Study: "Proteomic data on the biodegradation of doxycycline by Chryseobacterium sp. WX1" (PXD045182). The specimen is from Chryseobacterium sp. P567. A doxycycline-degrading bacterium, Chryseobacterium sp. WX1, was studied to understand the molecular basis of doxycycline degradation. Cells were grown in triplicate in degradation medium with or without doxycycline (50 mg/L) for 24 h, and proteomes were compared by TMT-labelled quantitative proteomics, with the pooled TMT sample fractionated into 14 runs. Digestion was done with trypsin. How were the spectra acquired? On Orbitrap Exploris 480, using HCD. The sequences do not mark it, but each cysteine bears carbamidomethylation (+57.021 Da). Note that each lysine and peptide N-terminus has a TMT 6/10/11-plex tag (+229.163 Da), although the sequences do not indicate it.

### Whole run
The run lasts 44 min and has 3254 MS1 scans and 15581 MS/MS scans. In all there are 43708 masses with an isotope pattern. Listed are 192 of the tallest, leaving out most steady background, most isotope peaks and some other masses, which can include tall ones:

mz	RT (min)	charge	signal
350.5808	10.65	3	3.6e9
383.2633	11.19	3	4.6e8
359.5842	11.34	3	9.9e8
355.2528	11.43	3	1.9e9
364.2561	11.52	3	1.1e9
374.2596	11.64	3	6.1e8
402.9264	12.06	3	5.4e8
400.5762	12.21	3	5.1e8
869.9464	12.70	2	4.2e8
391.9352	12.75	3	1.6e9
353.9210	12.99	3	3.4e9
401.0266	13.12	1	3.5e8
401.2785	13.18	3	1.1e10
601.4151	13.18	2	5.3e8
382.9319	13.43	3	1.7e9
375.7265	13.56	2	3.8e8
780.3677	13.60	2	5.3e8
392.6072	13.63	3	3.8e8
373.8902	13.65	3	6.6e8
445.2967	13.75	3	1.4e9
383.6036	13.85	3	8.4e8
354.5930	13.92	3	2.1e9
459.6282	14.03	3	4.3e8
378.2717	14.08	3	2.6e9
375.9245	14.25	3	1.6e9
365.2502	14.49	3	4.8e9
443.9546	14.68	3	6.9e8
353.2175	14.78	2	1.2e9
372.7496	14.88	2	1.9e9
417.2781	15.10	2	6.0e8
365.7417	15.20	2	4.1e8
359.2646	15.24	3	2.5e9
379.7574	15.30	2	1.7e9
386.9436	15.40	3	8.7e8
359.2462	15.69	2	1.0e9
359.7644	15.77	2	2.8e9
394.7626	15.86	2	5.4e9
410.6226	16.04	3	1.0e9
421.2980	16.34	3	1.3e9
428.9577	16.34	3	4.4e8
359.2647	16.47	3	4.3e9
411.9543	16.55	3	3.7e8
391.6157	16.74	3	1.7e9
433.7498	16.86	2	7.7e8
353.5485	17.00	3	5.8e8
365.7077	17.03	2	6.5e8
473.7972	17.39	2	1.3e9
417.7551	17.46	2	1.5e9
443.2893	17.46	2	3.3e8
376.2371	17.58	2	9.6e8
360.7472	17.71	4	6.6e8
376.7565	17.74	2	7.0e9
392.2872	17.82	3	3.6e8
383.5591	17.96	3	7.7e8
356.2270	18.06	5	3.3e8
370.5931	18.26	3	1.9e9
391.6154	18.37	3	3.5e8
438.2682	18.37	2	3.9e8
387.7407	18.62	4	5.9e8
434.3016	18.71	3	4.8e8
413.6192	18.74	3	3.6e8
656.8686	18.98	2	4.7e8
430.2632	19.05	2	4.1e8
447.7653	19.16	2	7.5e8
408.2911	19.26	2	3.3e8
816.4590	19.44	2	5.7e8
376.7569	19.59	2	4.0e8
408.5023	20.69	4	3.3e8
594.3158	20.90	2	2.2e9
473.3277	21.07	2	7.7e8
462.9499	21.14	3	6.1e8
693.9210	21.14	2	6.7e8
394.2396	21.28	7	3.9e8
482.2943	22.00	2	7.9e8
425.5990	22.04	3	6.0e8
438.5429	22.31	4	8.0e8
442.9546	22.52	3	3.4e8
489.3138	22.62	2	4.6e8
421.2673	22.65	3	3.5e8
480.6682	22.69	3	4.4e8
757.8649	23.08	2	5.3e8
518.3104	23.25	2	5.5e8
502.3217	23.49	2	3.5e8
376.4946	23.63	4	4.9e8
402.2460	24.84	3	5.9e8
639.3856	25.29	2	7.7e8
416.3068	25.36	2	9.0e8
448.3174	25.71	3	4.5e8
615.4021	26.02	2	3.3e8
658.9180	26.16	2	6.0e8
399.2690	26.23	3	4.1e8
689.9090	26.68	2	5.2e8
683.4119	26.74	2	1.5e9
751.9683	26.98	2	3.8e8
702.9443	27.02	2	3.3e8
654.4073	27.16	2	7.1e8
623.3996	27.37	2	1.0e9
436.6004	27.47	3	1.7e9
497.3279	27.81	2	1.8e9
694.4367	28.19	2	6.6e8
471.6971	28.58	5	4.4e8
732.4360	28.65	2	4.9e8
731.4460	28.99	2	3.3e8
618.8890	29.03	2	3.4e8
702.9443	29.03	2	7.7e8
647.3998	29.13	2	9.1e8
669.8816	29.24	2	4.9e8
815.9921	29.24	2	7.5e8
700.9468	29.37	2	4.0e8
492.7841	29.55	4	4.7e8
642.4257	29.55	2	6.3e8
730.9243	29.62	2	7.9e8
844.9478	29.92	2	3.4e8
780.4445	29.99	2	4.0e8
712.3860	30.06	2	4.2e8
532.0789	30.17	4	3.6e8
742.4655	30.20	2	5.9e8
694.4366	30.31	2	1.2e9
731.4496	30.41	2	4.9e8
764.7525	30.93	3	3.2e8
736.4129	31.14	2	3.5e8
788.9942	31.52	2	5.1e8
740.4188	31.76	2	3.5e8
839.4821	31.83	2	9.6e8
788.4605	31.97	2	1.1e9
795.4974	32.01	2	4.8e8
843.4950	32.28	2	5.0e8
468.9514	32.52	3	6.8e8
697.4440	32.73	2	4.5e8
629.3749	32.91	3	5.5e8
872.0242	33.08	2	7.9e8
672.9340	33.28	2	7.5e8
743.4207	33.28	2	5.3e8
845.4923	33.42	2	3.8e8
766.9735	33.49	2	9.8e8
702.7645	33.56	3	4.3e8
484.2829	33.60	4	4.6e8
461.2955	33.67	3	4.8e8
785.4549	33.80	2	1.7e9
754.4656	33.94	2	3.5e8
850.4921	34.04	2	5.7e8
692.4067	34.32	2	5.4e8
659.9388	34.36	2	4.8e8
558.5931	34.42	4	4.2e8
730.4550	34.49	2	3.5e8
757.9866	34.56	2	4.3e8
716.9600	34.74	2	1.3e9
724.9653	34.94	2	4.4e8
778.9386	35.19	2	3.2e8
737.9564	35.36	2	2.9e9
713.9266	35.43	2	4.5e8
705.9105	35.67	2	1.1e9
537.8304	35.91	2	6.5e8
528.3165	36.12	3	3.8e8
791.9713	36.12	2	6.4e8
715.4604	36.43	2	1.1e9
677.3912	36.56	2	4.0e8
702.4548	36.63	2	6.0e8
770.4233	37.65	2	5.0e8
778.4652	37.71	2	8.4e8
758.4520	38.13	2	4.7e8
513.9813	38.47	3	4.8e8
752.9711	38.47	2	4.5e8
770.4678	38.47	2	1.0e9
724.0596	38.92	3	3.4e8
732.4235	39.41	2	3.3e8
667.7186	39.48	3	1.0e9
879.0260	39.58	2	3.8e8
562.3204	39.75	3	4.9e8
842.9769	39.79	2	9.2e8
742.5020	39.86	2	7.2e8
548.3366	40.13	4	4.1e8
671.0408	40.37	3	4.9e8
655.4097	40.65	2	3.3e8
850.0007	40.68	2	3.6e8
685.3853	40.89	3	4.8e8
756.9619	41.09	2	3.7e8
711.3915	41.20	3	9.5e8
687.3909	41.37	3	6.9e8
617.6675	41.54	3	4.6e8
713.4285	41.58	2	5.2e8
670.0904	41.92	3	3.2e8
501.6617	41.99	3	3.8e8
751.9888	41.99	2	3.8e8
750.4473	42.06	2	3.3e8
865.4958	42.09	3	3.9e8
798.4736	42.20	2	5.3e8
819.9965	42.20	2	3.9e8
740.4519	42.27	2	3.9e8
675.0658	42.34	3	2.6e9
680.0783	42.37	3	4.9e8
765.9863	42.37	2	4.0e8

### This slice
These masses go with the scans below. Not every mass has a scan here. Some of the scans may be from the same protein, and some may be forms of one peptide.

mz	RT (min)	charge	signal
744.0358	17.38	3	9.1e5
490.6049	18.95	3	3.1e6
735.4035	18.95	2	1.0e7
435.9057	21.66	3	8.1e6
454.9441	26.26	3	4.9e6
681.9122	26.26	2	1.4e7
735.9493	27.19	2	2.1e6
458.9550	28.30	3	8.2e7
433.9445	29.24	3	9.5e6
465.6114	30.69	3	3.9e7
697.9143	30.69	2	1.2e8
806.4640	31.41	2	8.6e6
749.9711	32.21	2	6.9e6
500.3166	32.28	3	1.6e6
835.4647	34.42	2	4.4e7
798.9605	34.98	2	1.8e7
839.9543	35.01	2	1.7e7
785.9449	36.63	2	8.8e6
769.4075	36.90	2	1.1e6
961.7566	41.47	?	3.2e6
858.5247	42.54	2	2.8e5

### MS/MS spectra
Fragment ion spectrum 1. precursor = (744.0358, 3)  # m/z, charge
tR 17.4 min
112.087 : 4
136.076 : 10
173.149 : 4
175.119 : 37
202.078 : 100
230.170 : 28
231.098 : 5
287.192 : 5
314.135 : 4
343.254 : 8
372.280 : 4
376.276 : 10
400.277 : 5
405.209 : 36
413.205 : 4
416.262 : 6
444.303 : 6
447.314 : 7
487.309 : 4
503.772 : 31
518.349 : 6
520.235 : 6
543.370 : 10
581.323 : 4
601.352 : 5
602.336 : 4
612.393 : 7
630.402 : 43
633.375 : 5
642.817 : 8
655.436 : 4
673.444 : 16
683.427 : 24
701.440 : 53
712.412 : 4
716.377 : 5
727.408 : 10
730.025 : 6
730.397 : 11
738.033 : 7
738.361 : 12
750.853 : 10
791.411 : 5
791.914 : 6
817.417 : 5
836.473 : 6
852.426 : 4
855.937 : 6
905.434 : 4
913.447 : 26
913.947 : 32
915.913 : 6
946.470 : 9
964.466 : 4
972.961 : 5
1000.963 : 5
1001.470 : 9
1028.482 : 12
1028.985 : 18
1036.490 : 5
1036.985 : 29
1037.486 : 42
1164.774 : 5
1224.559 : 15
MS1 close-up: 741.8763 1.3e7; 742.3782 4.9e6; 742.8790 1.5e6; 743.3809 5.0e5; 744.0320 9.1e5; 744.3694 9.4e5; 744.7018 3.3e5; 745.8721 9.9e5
Fragment matches: 112.087 imm R-NH3, 136.076 imm Y, 175.119 y(1)+, 230.170 intact tag, 287.192 b(1)+, 372.280 a(2)+, 400.277 b(2)+, 405.209 y(3)+, 487.309 b(3)+, 503.772 y(6)++, 520.235 y(4)+, 601.352 b(4)+, 602.336 int DKE, 642.817 y(8)++, 730.397 b(5)+, 738.033 precursor-H2O+++, 738.361 precursor-NH3+++, 750.853 y(10)++, 791.411 b(10)++, 791.914 b(10)++ M+1, 855.937 b(11)++, 913.447 b(12)++, 913.947 b(12)++ M+1, 915.913 y(13)++, 946.470 b(7)+, 1028.482 b(14)++, 1028.985 b(14)++ M+1, 1224.559 b(9)+
Sequence: GLSNESEYDKEDTER
Confidence: 99%
Could also be: none
Protein: Metallophosphoesterase (EU348_14125, A0A411DPF9, Chryseobacterium indologenes)

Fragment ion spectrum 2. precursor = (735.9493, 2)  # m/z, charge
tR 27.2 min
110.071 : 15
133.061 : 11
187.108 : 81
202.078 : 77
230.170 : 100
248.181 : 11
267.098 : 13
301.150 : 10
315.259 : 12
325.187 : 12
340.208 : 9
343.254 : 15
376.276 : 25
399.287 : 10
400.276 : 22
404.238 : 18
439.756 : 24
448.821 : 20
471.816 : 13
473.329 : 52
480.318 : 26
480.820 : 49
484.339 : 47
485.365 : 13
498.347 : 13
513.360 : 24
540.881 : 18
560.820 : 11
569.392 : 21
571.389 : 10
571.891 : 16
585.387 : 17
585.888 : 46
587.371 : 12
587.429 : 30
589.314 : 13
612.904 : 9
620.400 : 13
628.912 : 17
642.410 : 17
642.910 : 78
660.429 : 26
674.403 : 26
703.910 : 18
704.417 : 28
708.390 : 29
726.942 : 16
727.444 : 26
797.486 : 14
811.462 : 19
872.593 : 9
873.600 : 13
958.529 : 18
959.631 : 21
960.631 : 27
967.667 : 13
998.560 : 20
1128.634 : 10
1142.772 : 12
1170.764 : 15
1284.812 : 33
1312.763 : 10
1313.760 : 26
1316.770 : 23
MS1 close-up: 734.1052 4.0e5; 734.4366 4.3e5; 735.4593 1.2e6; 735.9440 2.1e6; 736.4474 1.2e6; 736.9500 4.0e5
Fragment matches: 110.071 imm H, 230.170 intact tag, 315.259 a(1)+, 343.254 b(1)+, 376.276 y(1)+, 400.276 b(2)+, 473.329 y(2)+, 485.365 a(3)+, 513.360 b(3)+, 587.371 y(3)+, 660.429 b(4)+, 674.403 y(4)+, 726.942 precursor-H2O++, 727.444 precursor-H2O++ M+1, 797.486 b(5)+, 811.462 y(5)+, 958.529 y(6)+, 998.560 b(7)+, 1128.634 y(8)+
Sequence: LGIFHSNPK
Confidence: 90%
Could also be: none
Protein: Metallophosphoesterase (EU348_14125, A0A411DPF9, Chryseobacterium indologenes)

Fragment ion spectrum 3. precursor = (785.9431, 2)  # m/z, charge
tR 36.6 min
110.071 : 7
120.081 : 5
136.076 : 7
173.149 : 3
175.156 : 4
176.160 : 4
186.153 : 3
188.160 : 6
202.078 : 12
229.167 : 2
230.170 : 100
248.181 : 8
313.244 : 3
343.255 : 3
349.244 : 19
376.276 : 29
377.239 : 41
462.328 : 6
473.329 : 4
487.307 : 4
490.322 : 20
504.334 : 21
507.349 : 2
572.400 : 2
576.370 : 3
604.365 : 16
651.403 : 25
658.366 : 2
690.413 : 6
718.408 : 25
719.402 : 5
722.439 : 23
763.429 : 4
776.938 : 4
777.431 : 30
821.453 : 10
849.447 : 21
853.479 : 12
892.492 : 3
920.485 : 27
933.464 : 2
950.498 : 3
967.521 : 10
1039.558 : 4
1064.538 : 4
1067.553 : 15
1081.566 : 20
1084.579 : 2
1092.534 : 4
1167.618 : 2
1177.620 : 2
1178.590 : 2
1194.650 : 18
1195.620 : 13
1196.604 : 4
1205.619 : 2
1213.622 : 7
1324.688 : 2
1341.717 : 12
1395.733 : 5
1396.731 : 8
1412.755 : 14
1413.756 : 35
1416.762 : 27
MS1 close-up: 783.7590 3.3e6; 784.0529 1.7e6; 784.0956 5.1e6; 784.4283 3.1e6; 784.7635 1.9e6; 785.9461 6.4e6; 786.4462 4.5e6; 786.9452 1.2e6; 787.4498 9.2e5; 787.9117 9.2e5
Fragment matches: 120.081 imm F, 230.170 intact tag, 349.244 a(1)+, 376.276 y(1)+, 377.239 b(1)+, 462.328 a(2)+, 487.307 y(2)-NH3+, 490.322 b(2)+, 504.334 y(2)+, 576.370 a(3)+, 604.365 b(3)+, 651.403 y(3)+, 690.413 a(4)+, 718.408 b(4)+, 722.439 y(4)+, 776.938 precursor-H2O++, 777.431 precursor-NH3++, 821.453 a(5)+, 849.447 b(5)+, 853.479 y(5)+, 892.492 a(6)+, 920.485 b(6)+, 950.498 y(6)-NH3+, 967.521 y(6)+, 1039.558 a(7)+, 1064.538 y(7)-NH3+, 1067.553 b(7)+, 1081.566 y(7)+, 1167.618 a(8)+, 1178.590 b(8)-NH3+, 1194.650 y(8)+, 1195.620 b(8)+
Sequence: FLNNMAFQK
Confidence: 99%
Could also be: none
Protein: Metallophosphoesterase (EU348_14125, A0A411DPF9, Chryseobacterium indologenes)

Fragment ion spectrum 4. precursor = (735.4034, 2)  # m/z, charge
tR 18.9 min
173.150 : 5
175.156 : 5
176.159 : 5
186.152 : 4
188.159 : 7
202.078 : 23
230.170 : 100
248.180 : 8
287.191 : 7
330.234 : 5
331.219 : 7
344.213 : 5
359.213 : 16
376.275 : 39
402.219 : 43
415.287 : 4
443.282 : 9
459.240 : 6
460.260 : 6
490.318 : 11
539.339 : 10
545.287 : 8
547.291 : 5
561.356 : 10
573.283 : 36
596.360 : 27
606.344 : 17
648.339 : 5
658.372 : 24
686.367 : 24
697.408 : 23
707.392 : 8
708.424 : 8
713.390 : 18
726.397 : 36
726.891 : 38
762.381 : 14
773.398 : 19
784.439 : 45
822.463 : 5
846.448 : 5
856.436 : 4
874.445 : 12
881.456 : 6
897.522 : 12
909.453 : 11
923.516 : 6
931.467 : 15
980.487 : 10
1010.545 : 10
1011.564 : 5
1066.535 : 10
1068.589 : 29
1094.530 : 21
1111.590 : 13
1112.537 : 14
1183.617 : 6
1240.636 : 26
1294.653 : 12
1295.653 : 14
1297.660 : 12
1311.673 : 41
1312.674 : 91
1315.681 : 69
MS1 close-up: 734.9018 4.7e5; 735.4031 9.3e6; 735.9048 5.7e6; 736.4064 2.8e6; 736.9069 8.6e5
Fragment matches: 230.170 intact tag, 331.219 a(1)+, 359.213 b(1)+, 376.275 y(1)+, 460.260 b(2)+, 490.318 y(2)+, 547.291 b(3)+, 561.356 y(3)+, 648.339 b(4)+, 708.424 y(4)+, 726.397 precursor-H2O++, 726.891 precursor-NH3++, 762.381 b(5)+, 822.463 y(5)+, 881.456 a(6)+, 909.453 b(6)+, 923.516 y(6)+, 980.487 b(7)+, 1010.545 y(7)+, 1066.535 a(8)+, 1094.530 b(8)+, 1111.590 y(8)+
Sequence: ETSTNFANK
Confidence: 99%
Could also be: none
Protein: Transcriptional regulator (EG352_08875, A0A1Z3W306, Chryseobacterium indologenes)

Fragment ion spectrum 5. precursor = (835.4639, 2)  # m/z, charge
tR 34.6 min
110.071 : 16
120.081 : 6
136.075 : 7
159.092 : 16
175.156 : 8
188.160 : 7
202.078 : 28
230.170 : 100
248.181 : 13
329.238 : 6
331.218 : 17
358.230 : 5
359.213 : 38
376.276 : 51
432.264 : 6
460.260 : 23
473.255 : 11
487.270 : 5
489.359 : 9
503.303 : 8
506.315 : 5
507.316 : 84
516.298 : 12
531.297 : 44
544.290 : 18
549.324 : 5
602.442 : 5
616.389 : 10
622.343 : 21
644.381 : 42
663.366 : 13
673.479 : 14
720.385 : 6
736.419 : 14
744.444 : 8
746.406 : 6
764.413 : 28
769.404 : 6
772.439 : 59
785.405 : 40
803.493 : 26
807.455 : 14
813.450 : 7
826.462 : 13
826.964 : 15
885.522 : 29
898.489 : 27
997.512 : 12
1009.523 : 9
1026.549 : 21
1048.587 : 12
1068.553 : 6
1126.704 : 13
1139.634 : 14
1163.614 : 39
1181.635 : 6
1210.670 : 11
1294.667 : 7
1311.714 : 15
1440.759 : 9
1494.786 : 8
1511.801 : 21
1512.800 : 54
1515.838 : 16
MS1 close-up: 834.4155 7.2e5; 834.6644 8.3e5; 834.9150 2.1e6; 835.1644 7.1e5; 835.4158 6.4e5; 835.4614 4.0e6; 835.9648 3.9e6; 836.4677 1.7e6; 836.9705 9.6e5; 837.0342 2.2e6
Fragment matches: 136.075 imm Y, 230.170 intact tag, 331.218 a(1)+, 359.213 b(1)+, 376.276 y(1)+, 432.264 a(2)+, 460.260 b(2)+, 503.303 a(3)+, 507.316 y(2)+, 531.297 b(3)+, 616.389 a(4)+, 622.343 y(3)+, 644.381 b(4)+, 744.444 a(5)+, 772.439 b(5)+, 785.405 y(4)+, 826.462 precursor-H2O++, 826.964 precursor-H2O++ M+1, 885.522 b(6)+, 898.489 y(5)+, 1009.523 y(6)-NH3+, 1026.549 y(6)+, 1048.587 b(7)+, 1139.634 y(7)+, 1163.614 b(8)+, 1210.670 y(8)+, 1311.714 y(9)+
Sequence: ETALQIYDMK
Confidence: 99%
Could also be: none
Protein: TolC family protein (EU348_02265, A0A411DI96, Chryseobacterium indologenes)

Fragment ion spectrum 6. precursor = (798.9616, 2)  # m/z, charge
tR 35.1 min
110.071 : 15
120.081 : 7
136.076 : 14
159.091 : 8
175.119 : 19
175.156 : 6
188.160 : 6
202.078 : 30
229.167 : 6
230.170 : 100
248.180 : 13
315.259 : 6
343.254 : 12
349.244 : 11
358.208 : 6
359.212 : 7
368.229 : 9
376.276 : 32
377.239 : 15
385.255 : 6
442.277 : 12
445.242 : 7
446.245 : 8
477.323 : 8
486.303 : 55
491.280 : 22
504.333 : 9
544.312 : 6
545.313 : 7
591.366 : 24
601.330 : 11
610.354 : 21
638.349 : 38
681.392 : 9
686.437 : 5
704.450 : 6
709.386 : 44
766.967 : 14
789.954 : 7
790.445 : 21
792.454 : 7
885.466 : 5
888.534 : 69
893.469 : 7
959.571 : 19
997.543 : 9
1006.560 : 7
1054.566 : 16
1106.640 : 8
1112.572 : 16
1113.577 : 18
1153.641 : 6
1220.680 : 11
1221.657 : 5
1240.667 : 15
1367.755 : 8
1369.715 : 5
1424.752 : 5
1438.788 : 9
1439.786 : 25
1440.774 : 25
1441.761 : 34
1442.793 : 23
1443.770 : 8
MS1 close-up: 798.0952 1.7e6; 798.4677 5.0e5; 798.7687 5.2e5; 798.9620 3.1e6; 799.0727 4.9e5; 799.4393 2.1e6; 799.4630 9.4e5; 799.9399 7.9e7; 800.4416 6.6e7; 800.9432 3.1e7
Fragment matches: 120.081 imm F, 230.170 intact tag, 349.244 a(1)+, 376.276 y(1)+, 377.239 b(1)+, 491.280 b(2)+, 504.333 y(2)+, 545.313 y(8)-NH3++, 591.366 y(3)+, 610.354 a(3)+, 638.349 b(3)+, 681.392 a(4)+, 686.437 y(4)-H2O+, 704.450 y(4)+, 709.386 b(4)+, 789.954 precursor-H2O++, 790.445 precursor-NH3++, 888.534 y(6)+, 893.469 b(6)+, 959.571 y(7)+, 1006.560 b(7)+, 1106.640 y(8)+, 1220.680 y(9)+, 1221.657 b(9)+
Sequence: FNFAPSISQK
Confidence: 99%
Could also be: none
Protein: Metallophosphoesterase (EU348_14125, A0A411DPF9, Chryseobacterium indologenes)

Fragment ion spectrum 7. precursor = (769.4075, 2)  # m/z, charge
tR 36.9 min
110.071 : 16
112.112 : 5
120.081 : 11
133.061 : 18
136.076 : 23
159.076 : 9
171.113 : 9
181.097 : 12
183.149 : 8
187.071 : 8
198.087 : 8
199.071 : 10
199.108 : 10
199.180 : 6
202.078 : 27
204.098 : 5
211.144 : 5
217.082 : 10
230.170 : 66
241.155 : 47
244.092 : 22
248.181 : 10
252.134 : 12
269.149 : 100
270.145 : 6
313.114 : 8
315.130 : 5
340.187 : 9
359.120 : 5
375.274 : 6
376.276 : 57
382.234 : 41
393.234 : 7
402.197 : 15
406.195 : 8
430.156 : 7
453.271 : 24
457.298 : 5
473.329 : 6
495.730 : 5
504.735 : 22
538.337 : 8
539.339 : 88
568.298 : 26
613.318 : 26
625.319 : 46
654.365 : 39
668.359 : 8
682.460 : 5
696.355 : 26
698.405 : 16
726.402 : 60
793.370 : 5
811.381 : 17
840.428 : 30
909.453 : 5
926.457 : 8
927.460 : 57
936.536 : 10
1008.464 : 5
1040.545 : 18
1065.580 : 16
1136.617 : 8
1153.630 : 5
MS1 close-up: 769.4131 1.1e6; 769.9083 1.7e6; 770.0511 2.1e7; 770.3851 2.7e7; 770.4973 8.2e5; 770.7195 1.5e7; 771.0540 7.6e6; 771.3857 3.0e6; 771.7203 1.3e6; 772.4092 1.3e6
Fragment matches: 133.061 y(1)+, 136.076 imm Y, 187.071 y(2)-NH3+, 204.098 y(2)+, 230.170 intact tag, 393.234 b(1)+, 402.197 y(4)+, 613.318 b(3)+, 698.405 a(4)+, 726.402 b(4)+, 936.536 b(6)+, 1065.580 b(7)+, 1136.617 b(8)+
Sequence: YYGIPIEAPTAN
Confidence: 99%
Could also be: none
Protein: Metallophosphoesterase (EU348_14125, A0A411DPF9, Chryseobacterium indologenes)

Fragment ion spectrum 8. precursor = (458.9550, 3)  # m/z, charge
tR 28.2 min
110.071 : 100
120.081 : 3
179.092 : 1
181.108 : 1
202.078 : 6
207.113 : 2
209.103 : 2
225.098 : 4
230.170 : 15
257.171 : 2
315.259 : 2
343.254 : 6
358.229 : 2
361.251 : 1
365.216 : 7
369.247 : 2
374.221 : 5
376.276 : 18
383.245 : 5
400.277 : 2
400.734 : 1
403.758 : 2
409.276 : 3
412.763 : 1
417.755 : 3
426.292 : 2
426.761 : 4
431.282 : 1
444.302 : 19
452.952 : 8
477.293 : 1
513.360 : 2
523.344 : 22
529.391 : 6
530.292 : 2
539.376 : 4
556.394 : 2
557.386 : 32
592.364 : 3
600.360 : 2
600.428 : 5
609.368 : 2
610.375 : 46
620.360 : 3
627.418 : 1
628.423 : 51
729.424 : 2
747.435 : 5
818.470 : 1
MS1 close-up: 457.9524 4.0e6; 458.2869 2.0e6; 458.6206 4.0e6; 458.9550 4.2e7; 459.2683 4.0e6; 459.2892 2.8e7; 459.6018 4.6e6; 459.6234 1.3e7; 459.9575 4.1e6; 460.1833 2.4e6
Fragment matches: 110.071 imm H, 120.081 imm F, 181.108 int AH-CO, 209.103 int AH, 225.098 int HS, 230.170 intact tag, 315.259 a(1)+, 343.254 b(1)+, 365.216 y(4)-H2O++, 374.221 y(4)++, 376.276 y(1)+, 383.245 b(5)++, 400.734 y(5)-H2O++, 417.755 b(6)-H2O++, 426.292 b(2)-H2O+, 426.761 b(6)++, 444.302 b(2)+, 452.952 precursor-H2O+++, 523.344 y(2)+, 529.391 a(3)+, 539.376 b(3)-H2O+, 557.386 b(3)+, 592.364 y(3)-H2O+, 600.428 a(4)+, 610.375 y(3)+, 628.423 b(4)+, 729.424 y(4)-H2O+, 747.435 y(4)+, 818.470 y(5)+
Sequence: LTLAHSFK
Confidence: 99%
Could also be: none
Protein: Tryptophan--tRNA ligase (trpS, A0A411DNV6, Chryseobacterium indologenes)

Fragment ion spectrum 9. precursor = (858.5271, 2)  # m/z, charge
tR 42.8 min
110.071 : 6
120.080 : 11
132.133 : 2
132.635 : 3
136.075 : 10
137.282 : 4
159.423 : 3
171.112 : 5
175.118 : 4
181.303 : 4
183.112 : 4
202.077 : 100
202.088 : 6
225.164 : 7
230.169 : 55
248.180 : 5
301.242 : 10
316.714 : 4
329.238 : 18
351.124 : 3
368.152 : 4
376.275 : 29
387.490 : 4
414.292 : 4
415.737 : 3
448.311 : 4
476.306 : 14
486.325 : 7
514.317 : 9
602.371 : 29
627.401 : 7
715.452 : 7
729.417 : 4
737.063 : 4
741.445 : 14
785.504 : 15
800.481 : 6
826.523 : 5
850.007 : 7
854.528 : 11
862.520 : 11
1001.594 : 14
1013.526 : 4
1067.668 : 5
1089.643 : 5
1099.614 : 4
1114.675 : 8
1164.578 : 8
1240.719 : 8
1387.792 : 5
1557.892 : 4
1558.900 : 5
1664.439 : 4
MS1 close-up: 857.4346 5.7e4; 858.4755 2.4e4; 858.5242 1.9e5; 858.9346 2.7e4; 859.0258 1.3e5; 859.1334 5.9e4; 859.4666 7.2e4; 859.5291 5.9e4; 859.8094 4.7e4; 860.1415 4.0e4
Fragment matches: 120.080 imm F, 230.169 intact tag, 376.275 y(1)+, 486.325 a(3)+, 514.317 b(3)+, 602.371 y(3)+, 627.401 b(4)+, 715.452 y(4)+, 741.445 b(5)+, 850.007 precursor-NH3++, 854.528 b(6)+, 862.520 y(5)+, 1001.594 b(7)+, 1089.643 y(7)+, 1114.675 b(8)+
Sequence: GNIINIFLPEK
Confidence: 99%
Could also be: none
Protein: Tryptophan--tRNA ligase (trpS, A0A411DNV6, Chryseobacterium indologenes)

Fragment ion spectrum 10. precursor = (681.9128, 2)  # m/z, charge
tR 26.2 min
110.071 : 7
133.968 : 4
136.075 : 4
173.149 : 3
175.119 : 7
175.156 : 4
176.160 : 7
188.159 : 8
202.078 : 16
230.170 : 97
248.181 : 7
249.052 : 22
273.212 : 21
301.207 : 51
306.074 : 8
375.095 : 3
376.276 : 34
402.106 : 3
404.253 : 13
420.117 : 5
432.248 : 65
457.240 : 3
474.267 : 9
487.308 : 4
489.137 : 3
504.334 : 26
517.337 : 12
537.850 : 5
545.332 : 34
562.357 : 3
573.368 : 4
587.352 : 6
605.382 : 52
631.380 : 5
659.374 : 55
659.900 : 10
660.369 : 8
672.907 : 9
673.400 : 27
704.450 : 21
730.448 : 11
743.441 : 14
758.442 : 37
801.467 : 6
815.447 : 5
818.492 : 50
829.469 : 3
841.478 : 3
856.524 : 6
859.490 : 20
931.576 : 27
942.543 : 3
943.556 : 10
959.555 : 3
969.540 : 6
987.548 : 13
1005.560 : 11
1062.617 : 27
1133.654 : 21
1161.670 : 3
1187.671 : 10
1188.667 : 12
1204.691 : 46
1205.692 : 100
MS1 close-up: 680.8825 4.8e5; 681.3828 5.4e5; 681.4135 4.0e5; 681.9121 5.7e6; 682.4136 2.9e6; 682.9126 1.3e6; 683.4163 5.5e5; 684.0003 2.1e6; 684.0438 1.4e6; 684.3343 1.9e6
Fragment matches: 230.170 intact tag, 273.212 a(1)+, 301.207 b(1)+, 376.276 y(1)+, 404.253 a(2)+, 432.248 b(2)+, 487.308 y(2)-NH3+, 504.334 y(2)+, 517.337 a(3)+, 545.332 b(3)+, 605.382 y(3)+, 631.380 a(4)+, 659.374 b(4)+, 672.907 precursor-H2O++, 673.400 precursor-NH3++, 704.450 y(4)+, 730.448 a(5)+, 758.442 b(5)+, 801.467 y(5)-NH3+, 818.492 y(5)+, 841.478 b(6)-H2O+, 859.490 b(6)+, 931.576 y(6)+, 959.555 a(7)+, 969.540 b(7)-H2O+, 987.548 b(7)+, 1062.617 y(7)+
Sequence: AMINVTQK
Confidence: 99%
Could also be: none
Protein: NAD-dependent epimerase/dehydratase family protein (EU348_04760, A0A411DJJ0, Chryseobacterium indologenes)

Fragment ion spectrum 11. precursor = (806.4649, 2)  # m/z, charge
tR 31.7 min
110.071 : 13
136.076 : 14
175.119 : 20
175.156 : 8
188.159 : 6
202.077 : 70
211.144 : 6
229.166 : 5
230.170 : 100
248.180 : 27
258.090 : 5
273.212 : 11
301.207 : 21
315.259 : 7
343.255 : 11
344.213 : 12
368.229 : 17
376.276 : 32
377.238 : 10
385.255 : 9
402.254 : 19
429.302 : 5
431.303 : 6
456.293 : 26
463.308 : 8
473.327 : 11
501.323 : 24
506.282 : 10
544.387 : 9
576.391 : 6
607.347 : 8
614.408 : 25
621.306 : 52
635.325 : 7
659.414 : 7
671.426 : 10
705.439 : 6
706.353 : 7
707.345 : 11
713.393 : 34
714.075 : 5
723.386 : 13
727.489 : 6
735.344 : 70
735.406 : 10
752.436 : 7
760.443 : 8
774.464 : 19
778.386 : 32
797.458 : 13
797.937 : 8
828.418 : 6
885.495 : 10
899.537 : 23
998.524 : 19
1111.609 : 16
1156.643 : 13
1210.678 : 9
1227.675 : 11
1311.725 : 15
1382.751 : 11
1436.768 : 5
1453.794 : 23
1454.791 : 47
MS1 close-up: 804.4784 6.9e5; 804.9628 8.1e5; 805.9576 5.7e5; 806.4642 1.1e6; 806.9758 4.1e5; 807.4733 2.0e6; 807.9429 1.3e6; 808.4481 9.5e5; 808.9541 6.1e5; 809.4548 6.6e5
Fragment matches: 175.119 y(1)+, 230.170 intact tag, 273.212 a(1)+, 301.207 b(1)+, 368.229 y(3)-NH3+, 385.255 y(3)+, 402.254 b(2)+, 456.293 y(4)+, 473.327 a(3)+, 501.323 b(3)+, 614.408 b(4)+, 671.426 b(5)+, 713.393 y(6)+, 797.458 precursor-H2O++, 828.418 y(7)+, 899.537 b(7)+, 998.524 y(9)+, 1111.609 y(10)+, 1156.643 b(9)+, 1210.678 y(11)+, 1227.675 b(10)+, 1311.725 y(12)+
Sequence: ATVIGLN(deam)QEAPLR
Confidence: 99%
Could also be: none
Protein: UDP-N-acetylglucosamine 1-carboxyvinyltransferase (murA, A0A411DK22, Chryseobacterium indologenes)

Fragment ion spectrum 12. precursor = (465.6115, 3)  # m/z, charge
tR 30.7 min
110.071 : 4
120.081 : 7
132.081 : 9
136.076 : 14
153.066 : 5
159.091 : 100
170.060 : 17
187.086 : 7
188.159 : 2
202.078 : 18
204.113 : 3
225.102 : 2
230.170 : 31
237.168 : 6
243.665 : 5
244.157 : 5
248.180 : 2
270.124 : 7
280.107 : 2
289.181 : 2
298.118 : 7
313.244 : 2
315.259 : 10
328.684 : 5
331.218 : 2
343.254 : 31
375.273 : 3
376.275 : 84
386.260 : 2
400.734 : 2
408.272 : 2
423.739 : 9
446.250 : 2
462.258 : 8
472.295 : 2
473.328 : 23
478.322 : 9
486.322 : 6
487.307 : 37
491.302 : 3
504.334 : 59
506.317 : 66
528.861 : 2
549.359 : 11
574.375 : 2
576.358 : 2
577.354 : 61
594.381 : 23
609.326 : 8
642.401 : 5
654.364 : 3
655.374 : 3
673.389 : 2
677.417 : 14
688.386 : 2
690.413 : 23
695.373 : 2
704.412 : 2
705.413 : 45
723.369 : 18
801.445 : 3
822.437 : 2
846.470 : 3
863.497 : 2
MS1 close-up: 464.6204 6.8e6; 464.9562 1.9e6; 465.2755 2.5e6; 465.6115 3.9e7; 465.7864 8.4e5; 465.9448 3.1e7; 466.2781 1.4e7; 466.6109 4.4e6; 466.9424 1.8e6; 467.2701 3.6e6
Fragment matches: 136.076 imm Y, 159.091 imm W, 230.170 intact tag, 244.157 y(2)-NH3++, 315.259 a(1)+, 343.254 b(1)+, 376.275 y(1)+, 478.322 a(2)+, 486.322 y(2)-H2O+, 487.307 y(2)-NH3+, 504.334 y(2)+, 506.317 b(2)+, 549.359 a(3)+, 577.354 b(3)+, 673.389 y(3)-NH3+, 677.417 a(4)+, 688.386 b(4)-NH3+, 690.413 y(3)+, 705.413 b(4)+, 801.445 y(4)-NH3+
Sequence: LYAQWQK
Confidence: 95%
Could also be: none
Protein: TolC family protein (EU348_02265, A0A411DI96, Chryseobacterium indologenes)

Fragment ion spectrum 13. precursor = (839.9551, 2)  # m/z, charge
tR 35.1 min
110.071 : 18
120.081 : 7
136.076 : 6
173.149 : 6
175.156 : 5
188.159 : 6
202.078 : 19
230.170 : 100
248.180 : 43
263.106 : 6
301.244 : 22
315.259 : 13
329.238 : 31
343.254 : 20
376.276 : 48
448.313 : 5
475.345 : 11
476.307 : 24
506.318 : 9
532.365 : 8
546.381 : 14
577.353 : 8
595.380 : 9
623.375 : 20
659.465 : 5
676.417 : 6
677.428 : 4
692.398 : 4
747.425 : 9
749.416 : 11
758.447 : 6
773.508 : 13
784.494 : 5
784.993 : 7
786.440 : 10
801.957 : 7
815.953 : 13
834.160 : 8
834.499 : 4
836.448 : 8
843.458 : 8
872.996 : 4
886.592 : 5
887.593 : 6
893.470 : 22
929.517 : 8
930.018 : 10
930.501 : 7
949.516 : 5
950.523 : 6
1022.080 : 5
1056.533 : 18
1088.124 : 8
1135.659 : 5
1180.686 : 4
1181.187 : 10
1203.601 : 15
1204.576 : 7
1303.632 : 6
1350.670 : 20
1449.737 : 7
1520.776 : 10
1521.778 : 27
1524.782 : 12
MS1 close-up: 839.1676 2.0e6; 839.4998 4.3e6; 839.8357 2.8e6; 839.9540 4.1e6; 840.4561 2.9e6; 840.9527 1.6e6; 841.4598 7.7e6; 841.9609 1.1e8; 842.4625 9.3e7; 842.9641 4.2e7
Fragment matches: 120.081 imm F, 136.076 imm Y, 230.170 intact tag, 301.244 a(1)+, 329.238 b(1)+, 376.276 y(1)+, 448.313 a(2)+, 475.345 y(2)+, 476.307 b(2)+, 532.365 y(3)+, 595.380 a(3)+, 623.375 b(3)+, 692.398 y(4)+, 749.416 y(5)+, 758.447 a(4)+, 786.440 b(4)+, 836.448 y(6)+, 843.458 b(5)+, 893.470 y(7)+, 1056.533 y(8)+, 1203.601 y(9)+, 1204.576 b(9)+, 1303.632 b(10)+, 1350.670 y(10)+
Sequence: VFFYGSGCGVK
Confidence: 99%
Could also be: none
Protein: ATPase (EU348_20270, A0A411DST1, Chryseobacterium indologenes)

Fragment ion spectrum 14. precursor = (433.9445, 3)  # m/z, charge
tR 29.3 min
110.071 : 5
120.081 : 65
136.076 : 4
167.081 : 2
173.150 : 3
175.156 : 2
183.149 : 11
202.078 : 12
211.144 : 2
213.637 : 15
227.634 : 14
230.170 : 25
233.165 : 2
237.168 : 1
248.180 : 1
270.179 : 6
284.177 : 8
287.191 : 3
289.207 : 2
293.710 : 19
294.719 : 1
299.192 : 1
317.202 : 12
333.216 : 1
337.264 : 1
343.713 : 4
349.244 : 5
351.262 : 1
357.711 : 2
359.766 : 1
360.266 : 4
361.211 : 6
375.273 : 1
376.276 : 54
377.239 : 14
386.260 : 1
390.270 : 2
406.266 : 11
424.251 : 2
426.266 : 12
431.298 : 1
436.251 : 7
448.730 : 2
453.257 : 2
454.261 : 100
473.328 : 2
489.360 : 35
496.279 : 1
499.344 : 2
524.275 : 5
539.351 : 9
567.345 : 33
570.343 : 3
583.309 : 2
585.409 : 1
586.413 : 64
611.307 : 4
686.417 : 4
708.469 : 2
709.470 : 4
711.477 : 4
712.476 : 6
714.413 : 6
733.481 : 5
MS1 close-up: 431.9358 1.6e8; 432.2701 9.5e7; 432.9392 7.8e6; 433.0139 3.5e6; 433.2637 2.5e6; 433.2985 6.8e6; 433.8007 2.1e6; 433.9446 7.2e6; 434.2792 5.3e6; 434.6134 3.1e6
Fragment matches: 110.071 imm H, 120.081 imm F, 183.149 int PL-CO, 211.144 int PL, 227.634 b(2)++, 230.170 intact tag, 284.177 b(3)++, 289.207 a(1)+, 293.710 y(3)++, 317.202 b(1)+, 357.711 b(4)++, 376.276 y(1)+, 426.266 a(2)+, 436.251 b(2)-H2O+, 454.261 b(2)+, 489.360 y(2)+, 539.351 a(3)+, 567.345 b(3)+, 586.413 y(3)+, 686.417 a(4)+, 714.413 b(4)+, 733.481 y(4)+
Sequence: SHLFPLK
Confidence: 98%
Could also be: none
Protein: Metallophosphoesterase (EU348_14125, A0A411DPF9, Chryseobacterium indologenes)

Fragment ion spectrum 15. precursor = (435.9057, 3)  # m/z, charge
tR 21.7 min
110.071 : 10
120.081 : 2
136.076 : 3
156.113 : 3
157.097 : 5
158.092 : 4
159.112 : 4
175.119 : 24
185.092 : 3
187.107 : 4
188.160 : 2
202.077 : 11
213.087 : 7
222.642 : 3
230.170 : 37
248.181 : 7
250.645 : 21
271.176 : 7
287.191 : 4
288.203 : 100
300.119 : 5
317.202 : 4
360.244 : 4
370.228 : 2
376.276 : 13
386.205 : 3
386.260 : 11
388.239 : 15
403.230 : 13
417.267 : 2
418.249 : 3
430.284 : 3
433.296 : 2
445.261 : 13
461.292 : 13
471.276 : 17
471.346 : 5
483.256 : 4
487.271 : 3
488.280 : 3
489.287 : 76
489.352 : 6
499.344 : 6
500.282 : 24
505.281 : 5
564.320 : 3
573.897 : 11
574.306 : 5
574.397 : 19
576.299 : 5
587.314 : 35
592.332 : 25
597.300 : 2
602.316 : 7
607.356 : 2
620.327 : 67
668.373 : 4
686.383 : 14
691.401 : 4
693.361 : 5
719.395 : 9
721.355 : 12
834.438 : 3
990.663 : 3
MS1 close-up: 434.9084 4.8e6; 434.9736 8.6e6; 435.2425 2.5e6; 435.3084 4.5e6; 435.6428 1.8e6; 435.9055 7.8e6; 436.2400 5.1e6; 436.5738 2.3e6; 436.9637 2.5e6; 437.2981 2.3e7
Fragment matches: 157.097 int SP-CO, 158.092 y(1)-NH3+, 159.112 int VS-CO, 175.119 y(1)+, 185.092 int SP, 187.107 int VS, 213.087 int PD, 230.170 intact tag, 250.645 y(4)++, 271.176 y(2)-NH3+, 287.191 b(1)+, 288.203 y(2)+, 300.119 int SPD, 360.244 a(2)+, 370.228 b(2)-H2O+, 386.205 y(3)-NH3+, 388.239 b(2)+, 403.230 y(3)+, 461.292 a(3)+, 471.276 b(3)-H2O+, 483.256 y(4)-NH3+, 489.287 b(3)+, 500.282 y(4)+, 587.314 y(5)+, 592.332 a(4)+, 602.316 b(4)-H2O+, 620.327 b(4)+, 668.373 y(6)-H2O+, 686.383 y(6)+, 691.401 a(5)+, 719.395 b(5)+
Sequence: GTTMVSPDIR
Confidence: 99%
Could also be: none
Protein: UDP-N-acetylglucosamine 1-carboxyvinyltransferase (murA, A0A411DK22, Chryseobacterium indologenes)

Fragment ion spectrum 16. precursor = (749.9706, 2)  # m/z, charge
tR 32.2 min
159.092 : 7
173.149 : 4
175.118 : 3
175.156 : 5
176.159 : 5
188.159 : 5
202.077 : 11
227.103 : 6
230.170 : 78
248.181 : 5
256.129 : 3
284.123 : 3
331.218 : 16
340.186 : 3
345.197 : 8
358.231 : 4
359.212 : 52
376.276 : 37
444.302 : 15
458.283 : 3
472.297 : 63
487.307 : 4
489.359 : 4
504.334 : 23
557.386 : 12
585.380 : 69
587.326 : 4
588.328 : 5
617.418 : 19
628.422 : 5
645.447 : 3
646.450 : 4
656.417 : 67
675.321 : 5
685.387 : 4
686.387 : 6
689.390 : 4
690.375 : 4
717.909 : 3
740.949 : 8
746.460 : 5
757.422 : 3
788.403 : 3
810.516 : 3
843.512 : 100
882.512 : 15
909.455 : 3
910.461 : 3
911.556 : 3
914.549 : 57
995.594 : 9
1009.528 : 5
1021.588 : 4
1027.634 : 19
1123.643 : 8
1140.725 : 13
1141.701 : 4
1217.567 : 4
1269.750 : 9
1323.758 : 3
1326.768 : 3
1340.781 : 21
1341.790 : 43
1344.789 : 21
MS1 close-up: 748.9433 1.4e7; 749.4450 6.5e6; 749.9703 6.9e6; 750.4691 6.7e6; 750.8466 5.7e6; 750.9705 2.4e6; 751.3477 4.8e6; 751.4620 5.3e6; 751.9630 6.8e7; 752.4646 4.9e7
Fragment matches: 227.103 int PE, 230.170 intact tag, 331.218 a(1)+, 340.186 int PEI, 359.212 b(1)+, 376.276 y(1)+, 444.302 a(2)+, 472.297 b(2)+, 487.307 y(2)-NH3+, 504.334 y(2)+, 557.386 a(3)+, 585.380 b(3)+, 617.418 y(3)+, 628.422 a(4)+, 656.417 b(4)+, 746.460 y(4)+, 843.512 y(5)+, 882.512 b(6)+, 914.549 y(6)+, 995.594 b(7)+, 1027.634 y(7)+, 1140.725 y(8)+
Sequence: ELIAPEIQK
Confidence: 90%
Could also be: none
Protein: a variant or close relative of ATPase (EU348_20270, A0A411DST1, Chryseobacterium indologenes)

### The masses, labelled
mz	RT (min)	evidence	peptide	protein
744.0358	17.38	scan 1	GLSNESEYDKEDTER	Metallophosphoesterase (A0A411DPF9)
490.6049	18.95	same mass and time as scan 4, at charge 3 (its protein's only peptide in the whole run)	ETSTNFANK	Transcriptional regulator (A0A1Z3W306) (rests on one peptide)
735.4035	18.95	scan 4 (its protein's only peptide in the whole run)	ETSTNFANK	Transcriptional regulator (A0A1Z3W306) (rests on one peptide)
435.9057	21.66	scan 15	GTTMVSPDIR	murA
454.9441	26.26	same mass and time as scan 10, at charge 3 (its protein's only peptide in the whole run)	AMINVTQK	NAD-dependent epimerase/dehydratase family protein (A0A411DJJ0) (rests on one peptide)
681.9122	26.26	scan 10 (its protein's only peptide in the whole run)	AMINVTQK	NAD-dependent epimerase/dehydratase family protein (A0A411DJJ0) (rests on one peptide)
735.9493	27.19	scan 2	LGIFHSNPK	Metallophosphoesterase (A0A411DPF9)
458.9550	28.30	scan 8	LTLAHSFK	trpS
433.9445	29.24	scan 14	SHLFPLK	Metallophosphoesterase (A0A411DPF9)
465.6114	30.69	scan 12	LYAQWQK	TolC family protein (A0A411DI96)
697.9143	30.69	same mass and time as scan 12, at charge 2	LYAQWQK	TolC family protein (A0A411DI96)
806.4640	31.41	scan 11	ATVIGLN(deam)QEAPLR	murA
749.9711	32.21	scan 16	ELIAPEIQK	a variant or close relative of ATPase (A0A411DST1)
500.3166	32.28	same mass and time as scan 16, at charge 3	ELIAPEIQK	a variant or close relative of ATPase (A0A411DST1)
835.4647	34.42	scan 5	ETALQIYDMK	TolC family protein (A0A411DI96)
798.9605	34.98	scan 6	FNFAPSISQK	Metallophosphoesterase (A0A411DPF9)
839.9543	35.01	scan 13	VFFYGSGCGVK	ATPase (A0A411DST1)
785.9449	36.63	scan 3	FLNNMAFQK	Metallophosphoesterase (A0A411DPF9)
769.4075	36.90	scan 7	YYGIPIEAPTAN	Metallophosphoesterase (A0A411DPF9)
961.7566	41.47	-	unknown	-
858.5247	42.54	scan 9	GNIINIFLPEK	trpS

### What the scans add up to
- Scans 1, 2, 3, 6, 7 and 14: 6 peptides of Metallophosphoesterase (EU348_14125, A0A411DPF9, Chryseobacterium indologenes). These scans cover residues 250-256, 428-439, 483-491, 529-537, 977-991 and 1001-1010 of its 1238 residues.
- Scans 5 and 12: 2 peptides of TolC family protein (EU348_02265, A0A411DI96, Chryseobacterium indologenes). These scans cover residues 256-262 and 384-393 of its 413 residues.
- Scans 8 and 9: 2 peptides of Tryptophan--tRNA ligase (trpS, A0A411DNV6, Chryseobacterium indologenes). These scans cover residues 104-111 and 198-208 of its 322 residues.
- Scans 11 and 15: 2 peptides of UDP-N-acetylglucosamine 1-carboxyvinyltransferase (murA, A0A411DK22, Chryseobacterium indologenes). These scans cover residues 368-390 of its 435 residues.
- Scans 13 and 16: 2 peptides of ATPase (EU348_20270, A0A411DST1, Chryseobacterium indologenes) or of its close relatives.